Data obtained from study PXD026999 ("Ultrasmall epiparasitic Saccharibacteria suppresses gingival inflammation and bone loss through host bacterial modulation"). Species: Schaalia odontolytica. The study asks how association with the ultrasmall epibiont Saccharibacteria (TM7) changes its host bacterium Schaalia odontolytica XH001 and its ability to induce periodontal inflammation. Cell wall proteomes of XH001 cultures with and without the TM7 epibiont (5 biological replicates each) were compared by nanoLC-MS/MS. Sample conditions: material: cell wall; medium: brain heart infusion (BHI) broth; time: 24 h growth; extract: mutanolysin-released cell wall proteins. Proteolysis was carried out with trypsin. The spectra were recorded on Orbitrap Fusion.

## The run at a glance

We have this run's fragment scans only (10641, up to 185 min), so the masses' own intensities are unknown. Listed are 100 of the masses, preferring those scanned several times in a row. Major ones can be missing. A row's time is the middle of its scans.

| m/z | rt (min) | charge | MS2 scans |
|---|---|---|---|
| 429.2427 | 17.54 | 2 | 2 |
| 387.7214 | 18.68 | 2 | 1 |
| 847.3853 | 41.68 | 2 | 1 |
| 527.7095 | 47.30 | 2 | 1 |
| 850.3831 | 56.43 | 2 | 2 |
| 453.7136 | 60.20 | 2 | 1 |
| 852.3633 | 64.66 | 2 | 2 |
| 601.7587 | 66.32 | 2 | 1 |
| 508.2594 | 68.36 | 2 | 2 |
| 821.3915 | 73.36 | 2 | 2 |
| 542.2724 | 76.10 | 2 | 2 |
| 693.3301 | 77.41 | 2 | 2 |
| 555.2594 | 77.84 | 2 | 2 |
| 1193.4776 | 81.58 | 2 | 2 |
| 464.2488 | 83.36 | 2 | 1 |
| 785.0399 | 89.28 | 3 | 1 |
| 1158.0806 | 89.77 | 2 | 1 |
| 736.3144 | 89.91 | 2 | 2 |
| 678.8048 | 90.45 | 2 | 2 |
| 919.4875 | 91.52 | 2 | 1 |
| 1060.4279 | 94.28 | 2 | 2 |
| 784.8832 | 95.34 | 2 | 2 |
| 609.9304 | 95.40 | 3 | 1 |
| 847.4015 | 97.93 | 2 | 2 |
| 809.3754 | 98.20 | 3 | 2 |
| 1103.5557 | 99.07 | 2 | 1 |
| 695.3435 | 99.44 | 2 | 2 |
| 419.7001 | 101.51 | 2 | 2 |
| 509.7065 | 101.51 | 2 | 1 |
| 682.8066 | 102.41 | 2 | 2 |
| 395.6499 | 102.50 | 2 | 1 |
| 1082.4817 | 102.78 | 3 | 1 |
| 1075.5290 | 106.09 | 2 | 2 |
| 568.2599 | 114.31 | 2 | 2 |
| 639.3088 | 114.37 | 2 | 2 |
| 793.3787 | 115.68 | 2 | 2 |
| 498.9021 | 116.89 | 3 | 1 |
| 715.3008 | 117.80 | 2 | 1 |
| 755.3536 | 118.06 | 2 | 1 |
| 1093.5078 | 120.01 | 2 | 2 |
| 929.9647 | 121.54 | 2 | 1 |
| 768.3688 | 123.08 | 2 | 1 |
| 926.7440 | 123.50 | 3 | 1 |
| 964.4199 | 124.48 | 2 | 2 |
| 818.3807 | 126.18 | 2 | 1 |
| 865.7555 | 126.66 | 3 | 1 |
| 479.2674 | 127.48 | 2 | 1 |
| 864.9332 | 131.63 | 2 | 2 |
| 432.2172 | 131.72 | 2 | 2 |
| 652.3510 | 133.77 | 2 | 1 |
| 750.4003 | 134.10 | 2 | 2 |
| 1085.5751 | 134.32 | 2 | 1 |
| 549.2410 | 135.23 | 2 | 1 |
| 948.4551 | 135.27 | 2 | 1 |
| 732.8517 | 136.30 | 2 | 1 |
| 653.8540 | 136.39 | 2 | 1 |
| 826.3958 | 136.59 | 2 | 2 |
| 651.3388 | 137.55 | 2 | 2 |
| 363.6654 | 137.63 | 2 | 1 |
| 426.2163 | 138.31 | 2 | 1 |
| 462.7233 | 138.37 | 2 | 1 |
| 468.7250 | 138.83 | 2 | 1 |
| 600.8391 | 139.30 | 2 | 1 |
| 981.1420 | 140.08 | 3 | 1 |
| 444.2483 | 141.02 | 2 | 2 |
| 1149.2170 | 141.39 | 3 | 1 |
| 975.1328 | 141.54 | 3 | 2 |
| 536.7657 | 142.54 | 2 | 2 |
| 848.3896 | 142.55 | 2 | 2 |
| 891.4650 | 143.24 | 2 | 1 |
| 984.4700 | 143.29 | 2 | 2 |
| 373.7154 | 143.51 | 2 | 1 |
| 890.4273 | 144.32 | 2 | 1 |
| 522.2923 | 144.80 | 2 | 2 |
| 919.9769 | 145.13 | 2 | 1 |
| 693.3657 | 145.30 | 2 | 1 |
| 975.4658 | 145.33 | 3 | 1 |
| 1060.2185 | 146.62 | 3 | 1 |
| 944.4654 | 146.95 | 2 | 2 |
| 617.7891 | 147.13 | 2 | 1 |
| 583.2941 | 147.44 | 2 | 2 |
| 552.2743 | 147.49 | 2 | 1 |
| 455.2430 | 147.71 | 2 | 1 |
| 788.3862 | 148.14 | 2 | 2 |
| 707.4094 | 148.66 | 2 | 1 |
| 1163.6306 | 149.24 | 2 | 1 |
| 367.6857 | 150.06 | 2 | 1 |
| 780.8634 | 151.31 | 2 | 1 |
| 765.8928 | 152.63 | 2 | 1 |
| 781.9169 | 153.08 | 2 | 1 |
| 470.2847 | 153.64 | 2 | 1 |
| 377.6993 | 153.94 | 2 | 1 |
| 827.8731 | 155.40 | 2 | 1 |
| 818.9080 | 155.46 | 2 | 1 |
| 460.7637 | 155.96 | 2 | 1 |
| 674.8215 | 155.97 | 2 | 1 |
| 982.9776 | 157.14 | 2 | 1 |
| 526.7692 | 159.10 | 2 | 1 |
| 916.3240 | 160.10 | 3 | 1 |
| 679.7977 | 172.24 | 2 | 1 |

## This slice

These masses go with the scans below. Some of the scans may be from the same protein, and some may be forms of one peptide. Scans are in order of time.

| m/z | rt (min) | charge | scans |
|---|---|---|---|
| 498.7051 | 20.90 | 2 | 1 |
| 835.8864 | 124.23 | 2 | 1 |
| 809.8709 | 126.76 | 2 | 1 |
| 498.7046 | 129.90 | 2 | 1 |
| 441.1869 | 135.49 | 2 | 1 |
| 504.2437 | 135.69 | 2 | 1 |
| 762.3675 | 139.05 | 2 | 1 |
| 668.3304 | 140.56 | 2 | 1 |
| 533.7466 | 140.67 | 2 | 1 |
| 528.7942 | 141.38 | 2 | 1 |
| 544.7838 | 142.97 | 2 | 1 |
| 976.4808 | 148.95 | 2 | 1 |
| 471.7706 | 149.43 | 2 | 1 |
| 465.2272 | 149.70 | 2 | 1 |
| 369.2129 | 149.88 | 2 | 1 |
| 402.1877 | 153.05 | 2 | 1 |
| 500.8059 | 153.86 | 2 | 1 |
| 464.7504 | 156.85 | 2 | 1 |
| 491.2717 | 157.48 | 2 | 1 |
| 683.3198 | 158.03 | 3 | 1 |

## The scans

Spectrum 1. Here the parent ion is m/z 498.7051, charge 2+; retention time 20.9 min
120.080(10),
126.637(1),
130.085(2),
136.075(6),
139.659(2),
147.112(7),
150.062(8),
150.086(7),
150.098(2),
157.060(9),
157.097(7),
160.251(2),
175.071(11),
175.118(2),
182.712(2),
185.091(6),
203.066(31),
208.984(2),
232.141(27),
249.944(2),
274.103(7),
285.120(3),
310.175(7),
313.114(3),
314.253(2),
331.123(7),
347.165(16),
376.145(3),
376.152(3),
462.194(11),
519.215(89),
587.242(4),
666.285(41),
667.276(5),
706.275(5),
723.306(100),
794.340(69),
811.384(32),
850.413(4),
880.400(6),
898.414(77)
Hits: {"SDAGFGDDGR": "99%"}
From: Formate acetyltransferase (APY09_06555, A0A0V8RSU2)
Assigned peaks: immonium F at 120.080; a2 at 175.071; y1 at 175.118; b2 at 203.066; y2 at 232.141; b3 at 274.103; b4-H2O at 313.114; b4 at 331.123; y3 at 347.165; y4 at 462.194; y5 at 519.215; y6 at 666.285; y7-NH3 at 706.275; y7 at 723.306; y8 at 794.340

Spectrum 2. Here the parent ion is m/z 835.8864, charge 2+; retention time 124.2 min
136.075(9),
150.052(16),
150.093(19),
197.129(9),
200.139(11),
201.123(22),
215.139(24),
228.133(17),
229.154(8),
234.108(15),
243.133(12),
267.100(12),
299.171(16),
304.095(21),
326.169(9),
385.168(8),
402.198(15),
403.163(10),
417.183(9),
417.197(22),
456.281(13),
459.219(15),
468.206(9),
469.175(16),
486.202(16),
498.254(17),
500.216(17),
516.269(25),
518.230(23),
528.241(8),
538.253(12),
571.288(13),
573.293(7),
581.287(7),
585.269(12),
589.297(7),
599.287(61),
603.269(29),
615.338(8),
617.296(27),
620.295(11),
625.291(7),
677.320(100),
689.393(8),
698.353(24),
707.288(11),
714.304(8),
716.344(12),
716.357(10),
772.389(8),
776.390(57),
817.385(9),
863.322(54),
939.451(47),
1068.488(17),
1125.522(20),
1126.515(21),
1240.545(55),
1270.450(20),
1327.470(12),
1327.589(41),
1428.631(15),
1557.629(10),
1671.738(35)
Hits: {"NLAQSYGYDISGPATN": "90%"}
From: Formate acetyltransferase (APY09_06555, A0A0V8RSU2)
Assigned peaks: immonium Y at 136.075; a2 at 200.139; b2 at 228.133; y2 at 234.108; b3 at 299.171; y4-NH3 at 385.168; y4 at 402.198; y5 at 459.219; y6-H2O at 528.241; b6 at 677.320; b10 at 1125.522

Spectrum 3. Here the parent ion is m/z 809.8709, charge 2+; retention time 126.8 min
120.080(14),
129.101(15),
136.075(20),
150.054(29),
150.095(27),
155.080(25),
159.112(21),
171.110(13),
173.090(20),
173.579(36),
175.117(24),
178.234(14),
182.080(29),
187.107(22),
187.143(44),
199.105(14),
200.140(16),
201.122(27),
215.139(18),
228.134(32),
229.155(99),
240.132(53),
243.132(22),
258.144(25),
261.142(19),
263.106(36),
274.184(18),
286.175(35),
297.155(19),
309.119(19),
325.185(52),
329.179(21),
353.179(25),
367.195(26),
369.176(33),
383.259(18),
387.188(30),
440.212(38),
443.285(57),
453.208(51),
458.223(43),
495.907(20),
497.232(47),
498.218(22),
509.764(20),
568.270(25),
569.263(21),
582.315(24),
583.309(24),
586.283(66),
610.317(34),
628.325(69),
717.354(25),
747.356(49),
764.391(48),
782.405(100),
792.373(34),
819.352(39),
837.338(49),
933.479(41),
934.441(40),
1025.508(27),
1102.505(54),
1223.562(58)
Hits: {"QVMEGYEPVQGDGPL": "70%", "VQMEGYEPVQGDGPL": "5%", "other": "25%"}
The order of two neighbouring residues is in doubt.
From: Formate acetyltransferase (APY09_06555, A0A0V8RSU2), if the peptide is right
Assigned peaks, assuming the first: immonium Y at 136.075; a2 at 200.140; b2 at 228.134; y2 at 229.155; y3 at 286.175; internal PVQ at 325.185; y5-H2O at 440.212; y5 at 458.223; internal PVQGD at 497.232; y6-H2O at 568.270; y6-NH3 at 569.263; y6 at 586.283; y8-H2O at 764.391; y8 at 782.405; b7 at 837.338

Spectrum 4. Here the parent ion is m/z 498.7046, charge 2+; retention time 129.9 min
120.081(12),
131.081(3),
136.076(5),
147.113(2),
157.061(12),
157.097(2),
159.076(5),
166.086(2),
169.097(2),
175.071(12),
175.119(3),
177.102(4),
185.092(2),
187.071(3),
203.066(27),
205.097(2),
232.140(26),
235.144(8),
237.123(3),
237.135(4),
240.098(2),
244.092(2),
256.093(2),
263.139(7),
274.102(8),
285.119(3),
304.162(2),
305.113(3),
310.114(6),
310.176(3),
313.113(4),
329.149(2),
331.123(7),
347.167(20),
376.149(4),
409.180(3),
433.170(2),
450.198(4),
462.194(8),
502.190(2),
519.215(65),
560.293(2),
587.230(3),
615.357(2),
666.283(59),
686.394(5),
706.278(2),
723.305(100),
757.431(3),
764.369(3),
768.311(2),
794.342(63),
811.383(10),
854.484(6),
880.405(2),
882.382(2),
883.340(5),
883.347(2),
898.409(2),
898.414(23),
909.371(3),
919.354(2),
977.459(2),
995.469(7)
Same precursor as scan 1, but 109 min later. Shared peaks include scan 1's y1, y2, y3, y4, y5, y6, y7 and y8.
Hits: {"SDAGFGDDGR": "99%"}
From: Formate acetyltransferase (APY09_06555, A0A0V8RSU2)
Assigned peaks: immonium F at 120.081; internal DA-CO at 159.076; a2 at 175.071; y1 at 175.119; internal GF-CO at 177.102; internal DA at 187.071; b2 at 203.066; internal GF at 205.097; y2 at 232.140; internal DAG at 244.092; b3-H2O at 256.093; b3 at 274.102; b4-H2O at 313.113; b4 at 331.123; y3 at 347.167; y4 at 462.194; y5-NH3 at 502.190; y5 at 519.215; y6 at 666.283; y7-NH3 at 706.278; y7 at 723.305; y8 at 794.342; y9 at 909.371

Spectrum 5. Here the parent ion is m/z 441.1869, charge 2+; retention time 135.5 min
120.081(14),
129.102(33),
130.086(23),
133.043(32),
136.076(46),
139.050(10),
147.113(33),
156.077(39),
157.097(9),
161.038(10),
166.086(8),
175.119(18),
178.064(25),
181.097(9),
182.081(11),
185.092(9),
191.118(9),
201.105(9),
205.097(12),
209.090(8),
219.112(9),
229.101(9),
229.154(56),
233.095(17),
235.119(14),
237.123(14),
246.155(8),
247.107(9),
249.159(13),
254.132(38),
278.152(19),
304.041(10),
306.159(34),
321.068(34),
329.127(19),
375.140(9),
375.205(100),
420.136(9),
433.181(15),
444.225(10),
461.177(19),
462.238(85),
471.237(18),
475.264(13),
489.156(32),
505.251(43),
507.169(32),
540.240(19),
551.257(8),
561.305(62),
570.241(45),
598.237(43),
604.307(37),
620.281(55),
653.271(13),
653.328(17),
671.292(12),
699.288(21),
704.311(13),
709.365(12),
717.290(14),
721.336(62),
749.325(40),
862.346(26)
Hits: {"C(cam)C(cam)VSPMK": "99%"}
From: Formate acetyltransferase (APY09_06555, A0A0V8RSU2)
Assigned peaks: y1-H2O at 129.102; y1-NH3 at 130.086; a1 at 133.043; y1 at 147.113; y2 at 278.152; b2 at 321.068; y3 at 375.205; b3 at 420.136; y4-H2O at 444.225; y4 at 462.238; b4-H2O at 489.156; b4 at 507.169; y5 at 561.305; y6-NH3 at 704.311; y6 at 721.336

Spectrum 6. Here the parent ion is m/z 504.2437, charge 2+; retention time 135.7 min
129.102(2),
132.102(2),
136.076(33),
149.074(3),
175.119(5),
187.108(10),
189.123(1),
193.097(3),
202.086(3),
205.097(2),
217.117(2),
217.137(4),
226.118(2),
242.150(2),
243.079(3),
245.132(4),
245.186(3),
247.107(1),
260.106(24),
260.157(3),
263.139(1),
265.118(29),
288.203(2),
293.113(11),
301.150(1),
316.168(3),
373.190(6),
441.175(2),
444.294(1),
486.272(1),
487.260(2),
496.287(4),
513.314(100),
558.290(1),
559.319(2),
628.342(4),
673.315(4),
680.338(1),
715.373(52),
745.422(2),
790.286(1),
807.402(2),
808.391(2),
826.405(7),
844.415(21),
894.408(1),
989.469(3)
Hits: {"YESDPQIR": "99%"}
From: Formate acetyltransferase (APY09_06555, A0A0V8RSU2)
Assigned peaks: immonium Y at 136.076; y1 at 175.119; internal PQ at 226.118; internal QI at 242.150; a2 at 265.118; y2 at 288.203; b2 at 293.113; y4-NH3 at 496.287; y4 at 513.314; y5 at 628.342; y6 at 715.373; y7-H2O at 826.405; y7 at 844.415

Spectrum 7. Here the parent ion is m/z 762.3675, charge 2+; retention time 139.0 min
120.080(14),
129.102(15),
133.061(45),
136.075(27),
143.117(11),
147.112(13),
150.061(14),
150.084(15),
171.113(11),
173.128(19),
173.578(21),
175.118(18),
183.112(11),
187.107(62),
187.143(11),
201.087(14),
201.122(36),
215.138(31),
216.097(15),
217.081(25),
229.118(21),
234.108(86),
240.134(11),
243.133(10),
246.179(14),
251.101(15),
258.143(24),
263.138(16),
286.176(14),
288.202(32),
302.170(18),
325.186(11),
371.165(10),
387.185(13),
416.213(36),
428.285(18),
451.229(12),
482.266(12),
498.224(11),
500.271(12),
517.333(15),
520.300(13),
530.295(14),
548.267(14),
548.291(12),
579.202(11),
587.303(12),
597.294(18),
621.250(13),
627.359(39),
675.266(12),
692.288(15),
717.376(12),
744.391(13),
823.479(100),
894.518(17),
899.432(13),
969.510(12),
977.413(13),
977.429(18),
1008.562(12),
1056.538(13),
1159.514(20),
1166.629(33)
Hits: {"LDYNDALDGISLTN": "90%"}
From: Formate acetyltransferase (APY09_06555, A0A0V8RSU2)
Assigned peaks: y1 at 133.061; immonium Y at 136.075; a2 at 201.122; y2-H2O at 216.097; y2-NH3 at 217.081; b2 at 229.118; y2 at 234.108; internal GIS-H2O at 240.134; internal GIS at 258.143; internal SLT at 302.170; y4-H2O at 416.213; y6-NH3 at 587.303; b5 at 621.250; b6-NH3 at 675.266; b6 at 692.288; b9 at 977.413; b11-H2O at 1159.514

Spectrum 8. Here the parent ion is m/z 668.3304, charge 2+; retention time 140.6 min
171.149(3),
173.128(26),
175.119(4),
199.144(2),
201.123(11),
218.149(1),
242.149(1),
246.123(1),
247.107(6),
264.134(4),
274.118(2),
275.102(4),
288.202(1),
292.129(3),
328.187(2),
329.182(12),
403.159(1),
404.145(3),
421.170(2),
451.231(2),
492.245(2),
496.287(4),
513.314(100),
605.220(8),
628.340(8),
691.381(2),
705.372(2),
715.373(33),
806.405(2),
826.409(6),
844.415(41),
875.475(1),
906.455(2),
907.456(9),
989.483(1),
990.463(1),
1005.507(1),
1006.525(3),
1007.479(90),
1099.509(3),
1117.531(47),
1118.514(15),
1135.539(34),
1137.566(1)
Relative to scan 6, this peptide measures about 328.17 Da heavier. Recurring here: that scan's y1, y2, y4, y5, y6 and y7.
Hits: {"SIQYESDPQIR": "99%"}
From: Formate acetyltransferase (APY09_06555, A0A0V8RSU2)
Assigned peaks: a2 at 173.128; y1 at 175.119; b2 at 201.123; internal IQ at 242.149; internal QY-CO at 264.134; y2 at 288.202; internal QY at 292.129; b3 at 329.182; internal QYE-H2O at 403.159; internal QYE at 421.170; b4 at 492.245; y4-NH3 at 496.287; y4 at 513.314; y5 at 628.340; y6 at 715.373; y7-H2O at 826.409; y7 at 844.415; y8 at 1007.479; y9-H2O at 1117.531; y9-NH3 at 1118.514; y9 at 1135.539

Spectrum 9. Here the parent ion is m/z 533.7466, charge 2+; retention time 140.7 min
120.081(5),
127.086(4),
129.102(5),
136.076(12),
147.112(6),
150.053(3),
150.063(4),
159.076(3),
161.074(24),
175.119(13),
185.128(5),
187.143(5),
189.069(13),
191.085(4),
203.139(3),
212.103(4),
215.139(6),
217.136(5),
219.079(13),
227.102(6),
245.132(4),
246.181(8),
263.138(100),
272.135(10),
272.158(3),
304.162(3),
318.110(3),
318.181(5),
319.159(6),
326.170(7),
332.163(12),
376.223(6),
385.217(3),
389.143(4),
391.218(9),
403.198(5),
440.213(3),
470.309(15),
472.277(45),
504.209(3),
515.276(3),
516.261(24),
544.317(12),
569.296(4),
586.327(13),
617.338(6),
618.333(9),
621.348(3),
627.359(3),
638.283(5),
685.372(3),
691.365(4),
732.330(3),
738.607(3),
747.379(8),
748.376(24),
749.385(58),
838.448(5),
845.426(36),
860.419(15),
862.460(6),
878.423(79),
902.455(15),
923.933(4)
Hits: {"GMEYNPEVK": "99%"}
From: Formate acetyltransferase (APY09_06555, A0A0V8RSU2)
Assigned peaks: y1-H2O at 129.102; immonium Y at 136.076; y1 at 147.112; a2 at 161.074; b2 at 189.069; y2 at 246.181; b3 at 318.110; internal PEV at 326.170; internal NPEV at 440.213; y4 at 472.277; internal EYNP at 504.209; y5-NH3 at 569.296; y5 at 586.327; y6 at 749.385; y7-H2O at 860.419; y7 at 878.423

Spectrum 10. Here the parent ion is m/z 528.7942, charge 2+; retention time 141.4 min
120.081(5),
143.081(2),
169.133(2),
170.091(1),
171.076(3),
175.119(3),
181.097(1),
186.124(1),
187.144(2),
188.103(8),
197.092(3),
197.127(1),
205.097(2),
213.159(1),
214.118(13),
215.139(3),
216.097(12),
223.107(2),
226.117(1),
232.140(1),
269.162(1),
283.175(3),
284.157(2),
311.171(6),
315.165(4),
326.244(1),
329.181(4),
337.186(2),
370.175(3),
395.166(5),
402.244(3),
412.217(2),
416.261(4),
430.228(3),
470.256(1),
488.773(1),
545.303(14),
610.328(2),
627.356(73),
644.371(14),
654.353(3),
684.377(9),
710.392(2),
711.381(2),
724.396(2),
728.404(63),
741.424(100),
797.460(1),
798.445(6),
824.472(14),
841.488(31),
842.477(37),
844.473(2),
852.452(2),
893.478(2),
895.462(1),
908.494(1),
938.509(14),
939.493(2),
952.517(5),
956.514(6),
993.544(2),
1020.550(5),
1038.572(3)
Hits: {"NTITPQGLGR": "99%"}
From: Formate acetyltransferase (APY09_06555, A0A0V8RSU2)
Assigned peaks: y1 at 175.119; internal TI-CO at 187.144; a2 at 188.103; internal TI-H2O at 197.127; internal TI at 215.139; b2 at 216.097; internal PQ at 226.117; y2 at 232.140; b3-H2O at 311.171; b3 at 329.181; y4 at 402.244; b4-H2O at 412.217; b4 at 430.228; y6-NH3 at 610.328; y6 at 627.356; y7-H2O at 710.392; y7-NH3 at 711.381; y7 at 728.404; y8 at 841.488

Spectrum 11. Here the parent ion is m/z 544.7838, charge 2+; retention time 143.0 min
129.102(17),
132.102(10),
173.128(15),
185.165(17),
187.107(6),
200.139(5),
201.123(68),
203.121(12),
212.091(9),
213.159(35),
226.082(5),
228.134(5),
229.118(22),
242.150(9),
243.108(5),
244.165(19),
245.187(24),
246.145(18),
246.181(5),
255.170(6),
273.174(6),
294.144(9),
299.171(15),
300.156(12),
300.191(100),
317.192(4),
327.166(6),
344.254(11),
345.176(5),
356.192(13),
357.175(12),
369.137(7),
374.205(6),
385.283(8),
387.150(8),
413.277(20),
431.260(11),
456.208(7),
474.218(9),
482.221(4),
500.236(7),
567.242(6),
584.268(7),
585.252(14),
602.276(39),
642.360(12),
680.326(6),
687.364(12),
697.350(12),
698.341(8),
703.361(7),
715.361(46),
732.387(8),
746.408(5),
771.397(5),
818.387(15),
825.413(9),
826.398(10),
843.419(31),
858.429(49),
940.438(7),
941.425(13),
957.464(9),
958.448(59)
Hits: {"SKEEQIQNL": "98%"}
From: Formate acetyltransferase (APY09_06555, A0A0V8RSU2)
Assigned peaks: y1 at 132.102; y2-H2O at 228.134; y2-NH3 at 229.118; y2 at 246.145; b3-H2O at 327.166; b3 at 345.176; y3-H2O at 356.192; y3-NH3 at 357.175; internal EEQ-H2O at 369.137; y3 at 374.205; internal EEQ at 387.150; b4-H2O at 456.208; b4 at 474.218; internal EEQI at 500.236; b5-H2O at 584.268; b5-NH3 at 585.252; b5 at 602.276; a6 at 687.364; b6-H2O at 697.350; b6-NH3 at 698.341; b6 at 715.361; b7-H2O at 825.413; b7-NH3 at 826.398; b7 at 843.419; b8-NH3 at 940.438; b8 at 957.464

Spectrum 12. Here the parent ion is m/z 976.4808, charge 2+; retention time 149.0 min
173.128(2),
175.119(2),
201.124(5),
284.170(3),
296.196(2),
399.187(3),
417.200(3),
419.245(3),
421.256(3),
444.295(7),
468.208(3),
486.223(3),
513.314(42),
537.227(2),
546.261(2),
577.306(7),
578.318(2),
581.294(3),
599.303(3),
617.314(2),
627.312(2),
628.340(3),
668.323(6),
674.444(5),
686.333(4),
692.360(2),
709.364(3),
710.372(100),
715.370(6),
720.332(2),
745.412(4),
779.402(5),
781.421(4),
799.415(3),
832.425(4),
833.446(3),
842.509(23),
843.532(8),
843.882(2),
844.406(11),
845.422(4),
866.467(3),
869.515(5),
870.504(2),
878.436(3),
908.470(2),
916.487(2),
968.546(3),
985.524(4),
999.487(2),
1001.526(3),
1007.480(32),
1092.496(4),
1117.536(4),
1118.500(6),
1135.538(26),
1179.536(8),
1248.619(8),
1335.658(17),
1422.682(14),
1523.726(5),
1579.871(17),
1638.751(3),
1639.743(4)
Relative to scan 8, the neutral mass is about 616.30 Da heavier. Recurring here: that scan's y1, y4, y5, y6, y7, y8 and y9.
Hits: {"ISIDTSSIQYESDPQIR": "99%"}
From: Formate acetyltransferase (APY09_06555, A0A0V8RSU2)
Assigned peaks: a2 at 173.128; y1 at 175.119; b2 at 201.124; b3-H2O at 296.196; internal SIDT at 417.200; y4 at 513.314; b6-H2O at 599.303; b6 at 617.314; y5 at 628.340; y11++ at 668.323; b7-H2O at 686.333; y6 at 715.370; b8-H2O at 799.415; y7 at 844.406; y8 at 1007.480; y9-H2O at 1117.536; y9-NH3 at 1118.500; y9 at 1135.538; y10 at 1248.619; y11 at 1335.658; y12 at 1422.682; y13 at 1523.726; y14 at 1638.751; y14 M+1 at 1639.743

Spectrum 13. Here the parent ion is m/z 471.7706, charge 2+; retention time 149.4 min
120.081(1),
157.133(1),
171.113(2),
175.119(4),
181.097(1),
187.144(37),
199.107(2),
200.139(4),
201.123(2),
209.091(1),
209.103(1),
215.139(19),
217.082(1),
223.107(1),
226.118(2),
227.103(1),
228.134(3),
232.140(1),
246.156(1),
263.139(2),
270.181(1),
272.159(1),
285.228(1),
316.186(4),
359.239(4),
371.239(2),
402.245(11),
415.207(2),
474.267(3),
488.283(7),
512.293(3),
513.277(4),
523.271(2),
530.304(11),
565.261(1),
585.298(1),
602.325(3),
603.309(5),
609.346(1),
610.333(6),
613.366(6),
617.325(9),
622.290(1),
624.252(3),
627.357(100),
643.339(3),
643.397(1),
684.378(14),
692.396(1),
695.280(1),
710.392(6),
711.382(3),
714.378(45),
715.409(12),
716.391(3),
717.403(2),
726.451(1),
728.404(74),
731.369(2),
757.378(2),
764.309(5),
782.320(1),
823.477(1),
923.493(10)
Against scan 10, the neutral mass is about 114.05 Da lighter. Shared peaks include that scan's y1, y2, y4, y6 and y7. Shifted by that mass: scan 10's b3 to 215.139 (b2 here), b4 to 316.186 (b3 here).
Hits: {"TITPQGLGR": "99%"}
From: Formate acetyltransferase (APY09_06555, A0A0V8RSU2)
Assigned peaks: internal GL at 171.113; y1 at 175.119; internal TP-H2O at 181.097; a2 at 187.144; internal TP at 199.107; b2 at 215.139; internal PQ at 226.118; internal GLG at 228.134; y2 at 232.140; b3 at 316.186; y4 at 402.245; y5-NH3 at 513.277; y5 at 530.304; y6-NH3 at 610.333; y6 at 627.357; y7-H2O at 710.392; y7-NH3 at 711.382; y7 at 728.404; y8-H2O at 823.477

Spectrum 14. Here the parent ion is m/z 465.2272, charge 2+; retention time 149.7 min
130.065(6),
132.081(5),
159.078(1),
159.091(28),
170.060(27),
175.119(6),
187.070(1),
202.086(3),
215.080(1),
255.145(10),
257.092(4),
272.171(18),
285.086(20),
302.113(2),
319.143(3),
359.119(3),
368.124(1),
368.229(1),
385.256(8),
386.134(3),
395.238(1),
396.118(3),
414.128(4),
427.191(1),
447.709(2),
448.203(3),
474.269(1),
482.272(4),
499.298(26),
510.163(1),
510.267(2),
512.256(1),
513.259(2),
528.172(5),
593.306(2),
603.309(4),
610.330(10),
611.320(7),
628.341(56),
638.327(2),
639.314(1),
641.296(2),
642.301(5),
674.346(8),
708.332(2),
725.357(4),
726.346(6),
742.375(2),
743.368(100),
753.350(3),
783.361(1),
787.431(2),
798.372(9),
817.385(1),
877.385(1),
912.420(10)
Hits: {"WDENLPR": "99%"}
From: Formate acetyltransferase (APY09_06555, A0A0V8RSU2)
Assigned peaks: immonium W at 159.091; y1 at 175.119; y2-NH3 at 255.145; y2 at 272.171; b2 at 302.113; internal DEN at 359.119; y3-NH3 at 368.229; y3 at 385.256; y4-NH3 at 482.272; y4 at 499.298; b4-NH3 at 528.172; y5-H2O at 610.330; y5-NH3 at 611.320; y5 at 628.341; y6-H2O at 725.357; y6-NH3 at 726.346; y6 at 743.368

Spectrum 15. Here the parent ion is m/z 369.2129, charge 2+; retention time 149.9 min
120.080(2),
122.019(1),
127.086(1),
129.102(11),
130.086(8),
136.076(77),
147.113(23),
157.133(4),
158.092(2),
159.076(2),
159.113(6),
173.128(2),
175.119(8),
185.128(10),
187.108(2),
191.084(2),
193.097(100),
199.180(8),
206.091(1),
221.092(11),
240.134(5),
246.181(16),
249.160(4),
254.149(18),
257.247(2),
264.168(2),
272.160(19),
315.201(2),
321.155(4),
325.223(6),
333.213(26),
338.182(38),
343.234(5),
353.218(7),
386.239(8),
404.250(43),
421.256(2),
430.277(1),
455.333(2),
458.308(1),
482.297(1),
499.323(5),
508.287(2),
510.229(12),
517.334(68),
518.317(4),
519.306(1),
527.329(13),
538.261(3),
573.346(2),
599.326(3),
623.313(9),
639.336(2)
Hits: {"GYLASVK": "99%"}
From: Formate acetyltransferase (APY09_06555, A0A0V8RSU2)
Assigned peaks: y1-H2O at 129.102; y1-NH3 at 130.086; immonium Y at 136.076; y1 at 147.113; internal LA-CO at 157.133; internal AS at 159.076; internal SV-CO at 159.113; internal LA at 185.128; internal SV at 187.108; a2 at 193.097; b2 at 221.092; y2 at 246.181; internal LAS-H2O at 254.149; internal LAS at 272.160; y3-H2O at 315.201; y3 at 333.213; y4-H2O at 386.239; y4 at 404.250; y5-H2O at 499.323; y5 at 517.334

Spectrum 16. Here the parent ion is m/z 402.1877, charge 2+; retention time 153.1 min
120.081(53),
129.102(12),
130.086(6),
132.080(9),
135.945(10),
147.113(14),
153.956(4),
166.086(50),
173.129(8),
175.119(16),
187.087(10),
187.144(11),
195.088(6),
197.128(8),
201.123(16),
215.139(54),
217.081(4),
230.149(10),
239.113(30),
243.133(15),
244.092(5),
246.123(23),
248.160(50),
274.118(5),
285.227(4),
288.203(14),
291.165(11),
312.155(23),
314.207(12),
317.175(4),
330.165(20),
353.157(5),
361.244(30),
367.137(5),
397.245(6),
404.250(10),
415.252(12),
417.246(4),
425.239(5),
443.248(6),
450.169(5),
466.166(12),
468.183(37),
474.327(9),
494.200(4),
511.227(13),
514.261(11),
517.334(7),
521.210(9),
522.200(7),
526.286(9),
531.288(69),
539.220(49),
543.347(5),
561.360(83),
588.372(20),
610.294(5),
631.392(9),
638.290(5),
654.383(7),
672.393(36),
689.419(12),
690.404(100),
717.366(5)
Hits: {"THNDAVF": "95%"}
From: Formate acetyltransferase (APY09_06555, A0A0V8RSU2)
Assigned peaks: immonium F at 120.081; y1 at 166.086; b2 at 239.113; b3 at 353.157; internal HND at 367.137; b4-H2O at 450.169; b4 at 468.183; a5 at 511.227; b5-H2O at 521.210; b5 at 539.220; a6 at 610.294; b6 at 638.290

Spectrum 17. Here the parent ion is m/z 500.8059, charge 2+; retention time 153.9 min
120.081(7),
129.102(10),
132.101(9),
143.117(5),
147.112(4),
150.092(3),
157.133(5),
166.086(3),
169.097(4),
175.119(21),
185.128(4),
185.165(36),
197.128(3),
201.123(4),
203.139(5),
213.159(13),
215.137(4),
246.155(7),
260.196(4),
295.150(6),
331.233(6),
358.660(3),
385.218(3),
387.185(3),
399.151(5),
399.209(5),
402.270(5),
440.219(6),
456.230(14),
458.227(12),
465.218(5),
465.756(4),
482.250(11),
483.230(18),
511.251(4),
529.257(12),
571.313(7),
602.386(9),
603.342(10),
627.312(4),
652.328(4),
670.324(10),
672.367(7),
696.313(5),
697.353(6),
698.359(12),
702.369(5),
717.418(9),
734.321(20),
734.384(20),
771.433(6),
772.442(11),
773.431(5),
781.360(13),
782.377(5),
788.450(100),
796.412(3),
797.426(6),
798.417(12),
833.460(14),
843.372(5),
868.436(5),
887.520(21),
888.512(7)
Hits: {"IVADSLAAIK": "99%"}
From: Formate acetyltransferase (APY09_06555, A0A0V8RSU2)
Assigned peaks: y1-H2O at 129.102; y1 at 147.112; a2 at 185.165; b2 at 213.159; y2 at 260.196; y3 at 331.233; internal ADSL at 387.185; y4 at 402.270; y6 at 602.386; y7 at 717.418; y8 at 788.450; y9 at 887.520

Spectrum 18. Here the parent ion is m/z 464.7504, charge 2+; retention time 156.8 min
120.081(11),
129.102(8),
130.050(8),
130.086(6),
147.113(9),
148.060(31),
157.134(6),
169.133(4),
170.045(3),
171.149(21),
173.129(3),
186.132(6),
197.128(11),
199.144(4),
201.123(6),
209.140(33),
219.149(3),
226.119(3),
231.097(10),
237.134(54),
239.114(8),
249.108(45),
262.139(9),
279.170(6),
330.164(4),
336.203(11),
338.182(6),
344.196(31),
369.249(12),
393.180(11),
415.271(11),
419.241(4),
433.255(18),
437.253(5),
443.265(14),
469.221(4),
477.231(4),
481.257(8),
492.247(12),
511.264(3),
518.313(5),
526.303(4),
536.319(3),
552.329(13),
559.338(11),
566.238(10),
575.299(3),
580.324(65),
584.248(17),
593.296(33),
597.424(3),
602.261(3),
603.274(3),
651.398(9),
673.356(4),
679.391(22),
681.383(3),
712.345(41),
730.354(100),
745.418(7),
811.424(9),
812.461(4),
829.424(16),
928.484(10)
Hits: {"VVHTVMDK": "99%"}
From: Formate acetyltransferase (APY09_06555, A0A0V8RSU2)
Assigned peaks: y1-H2O at 129.102; y1-NH3 at 130.086; y1 at 147.113; a2 at 171.149; b2 at 199.144; y2 at 262.139; b3 at 336.203; internal VHT at 338.182; y3 at 393.180; b4-H2O at 419.241; b4 at 437.253; internal HTVM at 469.221; y4 at 492.247; b5-H2O at 518.313; b5 at 536.319; y5 at 593.296; y6-H2O at 712.345; y6 at 730.354; y7 at 829.424

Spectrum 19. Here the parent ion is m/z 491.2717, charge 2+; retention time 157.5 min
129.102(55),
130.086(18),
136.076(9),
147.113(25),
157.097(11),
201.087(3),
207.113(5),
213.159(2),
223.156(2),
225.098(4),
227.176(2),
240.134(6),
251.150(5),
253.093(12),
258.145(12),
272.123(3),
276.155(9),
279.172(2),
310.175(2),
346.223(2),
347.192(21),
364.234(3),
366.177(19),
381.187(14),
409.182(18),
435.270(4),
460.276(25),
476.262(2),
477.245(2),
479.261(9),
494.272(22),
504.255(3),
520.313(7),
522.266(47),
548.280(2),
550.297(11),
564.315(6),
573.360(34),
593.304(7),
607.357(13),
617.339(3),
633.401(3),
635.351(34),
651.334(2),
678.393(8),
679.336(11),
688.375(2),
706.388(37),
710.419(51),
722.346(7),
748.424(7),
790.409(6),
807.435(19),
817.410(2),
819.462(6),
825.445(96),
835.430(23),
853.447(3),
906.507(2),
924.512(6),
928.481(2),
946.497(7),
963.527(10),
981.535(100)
Hits: {"GVDHLIAEK": "99%"}
From: Formate acetyltransferase (APY09_06555, A0A0V8RSU2)
Assigned peaks: a2 at 129.102; y1-NH3 at 130.086; y1 at 147.113; b2 at 157.097; internal AE at 201.087; internal HL-CO at 223.156; internal DH-CO at 225.098; internal LI at 227.176; internal HL at 251.150; internal DH at 253.093; y2-H2O at 258.145; b3 at 272.123; y2 at 276.155; y3 at 347.192; internal HLI at 364.234; internal DHL at 366.177; a4 at 381.187; b4 at 409.182; internal HLIA at 435.270; y4 at 460.276; internal DHLI at 479.261; a5 at 494.272; b5-H2O at 504.255; b5 at 522.266; y5 at 573.360; a6 at 607.357; b6-H2O at 617.339; b6 at 635.351; a7 at 678.393; b7-H2O at 688.375; b7 at 706.388; y6 at 710.419; y7-H2O at 807.435; y7 at 825.445; b8 at 835.430; y8-H2O at 906.507; y8 at 924.512; prec at 981.535

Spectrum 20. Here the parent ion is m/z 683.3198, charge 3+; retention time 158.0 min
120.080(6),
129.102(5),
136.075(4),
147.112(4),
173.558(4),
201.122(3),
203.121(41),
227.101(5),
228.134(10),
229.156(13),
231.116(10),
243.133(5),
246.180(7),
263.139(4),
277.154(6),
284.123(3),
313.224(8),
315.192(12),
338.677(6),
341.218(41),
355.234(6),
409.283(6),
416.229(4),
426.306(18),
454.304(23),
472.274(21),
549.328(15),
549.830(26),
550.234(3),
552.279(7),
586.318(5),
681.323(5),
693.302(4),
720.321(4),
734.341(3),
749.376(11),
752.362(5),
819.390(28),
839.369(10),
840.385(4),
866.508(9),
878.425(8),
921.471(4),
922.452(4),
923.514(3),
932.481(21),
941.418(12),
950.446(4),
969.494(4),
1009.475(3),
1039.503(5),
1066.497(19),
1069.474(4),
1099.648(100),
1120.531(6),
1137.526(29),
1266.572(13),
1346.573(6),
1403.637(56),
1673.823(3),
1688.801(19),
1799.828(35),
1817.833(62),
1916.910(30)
Against scan 9, the neutral mass is about 981.46 Da heavier. The peaks in common include that scan's y1, y2, y4, y5, y6 and y7.
Hits: {"MVETAIHEAGMEYNPEVK": "99%"}
From: Formate acetyltransferase (APY09_06555, A0A0V8RSU2)
Assigned peaks: y1-H2O at 129.102; immonium Y at 136.075; y1 at 147.112; a2 at 203.121; internal PE at 227.101; y2-NH3 at 229.156; b2 at 231.116; y2 at 246.180; y4 at 472.274; y5 at 586.318; y12-H2O++ at 693.302; y6 at 749.376; y7 at 878.425; y17-NH3++ at 950.446; y8 at 1009.475; b10 at 1039.503; y9 at 1066.497; y10 at 1137.526; y11 at 1266.572; y12 at 1403.637; y15 at 1688.801; y16-H2O at 1799.828; y16 at 1817.833; y17 at 1916.910

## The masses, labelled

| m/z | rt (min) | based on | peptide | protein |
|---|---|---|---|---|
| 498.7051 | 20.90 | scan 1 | SDAGFGDDGR | Formate acetyltransferase (A0A0V8RSU2) |
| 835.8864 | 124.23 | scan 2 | NLAQSYGYDISGPATN | Formate acetyltransferase (A0A0V8RSU2) |
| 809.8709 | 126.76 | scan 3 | QVMEGYEPVQGDGPL (uncertain) | Formate acetyltransferase (A0A0V8RSU2), if the peptide is right |
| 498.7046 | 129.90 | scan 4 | SDAGFGDDGR | Formate acetyltransferase (A0A0V8RSU2) |
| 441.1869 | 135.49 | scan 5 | C(cam)C(cam)VSPMK | Formate acetyltransferase (A0A0V8RSU2) |
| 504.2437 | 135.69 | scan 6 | YESDPQIR | Formate acetyltransferase (A0A0V8RSU2) |
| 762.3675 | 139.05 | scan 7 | LDYNDALDGISLTN | Formate acetyltransferase (A0A0V8RSU2) |
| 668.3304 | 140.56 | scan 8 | SIQYESDPQIR | Formate acetyltransferase (A0A0V8RSU2) |
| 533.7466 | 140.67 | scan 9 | GMEYNPEVK | Formate acetyltransferase (A0A0V8RSU2) |
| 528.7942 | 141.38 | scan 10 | NTITPQGLGR | Formate acetyltransferase (A0A0V8RSU2) |
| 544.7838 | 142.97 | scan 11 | SKEEQIQNL | Formate acetyltransferase (A0A0V8RSU2) |
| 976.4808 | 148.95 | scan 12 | ISIDTSSIQYESDPQIR | Formate acetyltransferase (A0A0V8RSU2) |
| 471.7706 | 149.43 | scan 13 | TITPQGLGR | Formate acetyltransferase (A0A0V8RSU2) |
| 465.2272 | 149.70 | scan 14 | WDENLPR | Formate acetyltransferase (A0A0V8RSU2) |
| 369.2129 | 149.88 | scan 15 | GYLASVK | Formate acetyltransferase (A0A0V8RSU2) |
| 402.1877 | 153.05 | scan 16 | THNDAVF | Formate acetyltransferase (A0A0V8RSU2) |
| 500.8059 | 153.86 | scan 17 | IVADSLAAIK | Formate acetyltransferase (A0A0V8RSU2) |
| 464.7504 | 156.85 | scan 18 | VVHTVMDK | Formate acetyltransferase (A0A0V8RSU2) |
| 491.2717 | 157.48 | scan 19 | GVDHLIAEK | Formate acetyltransferase (A0A0V8RSU2) |
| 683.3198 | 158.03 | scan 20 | MVETAIHEAGMEYNPEVK | Formate acetyltransferase (A0A0V8RSU2) |

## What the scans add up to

- Scans 1, 2, 4, 5, 6, 7, 8, 9, 10, 11, 12, 13, 14, 15, 16, 17, 18, 19 and 20: 18 peptides of Formate acetyltransferase (APY09_06555, A0A0V8RSU2). These scans cover residues 115-132, 141-147, 186-194, 229-244, 255-261, 331-340, 369-375, 384-400, 411-417, 525-534, 574-581 and 648-679 of its 701 residues. Scan 3 may belong here too.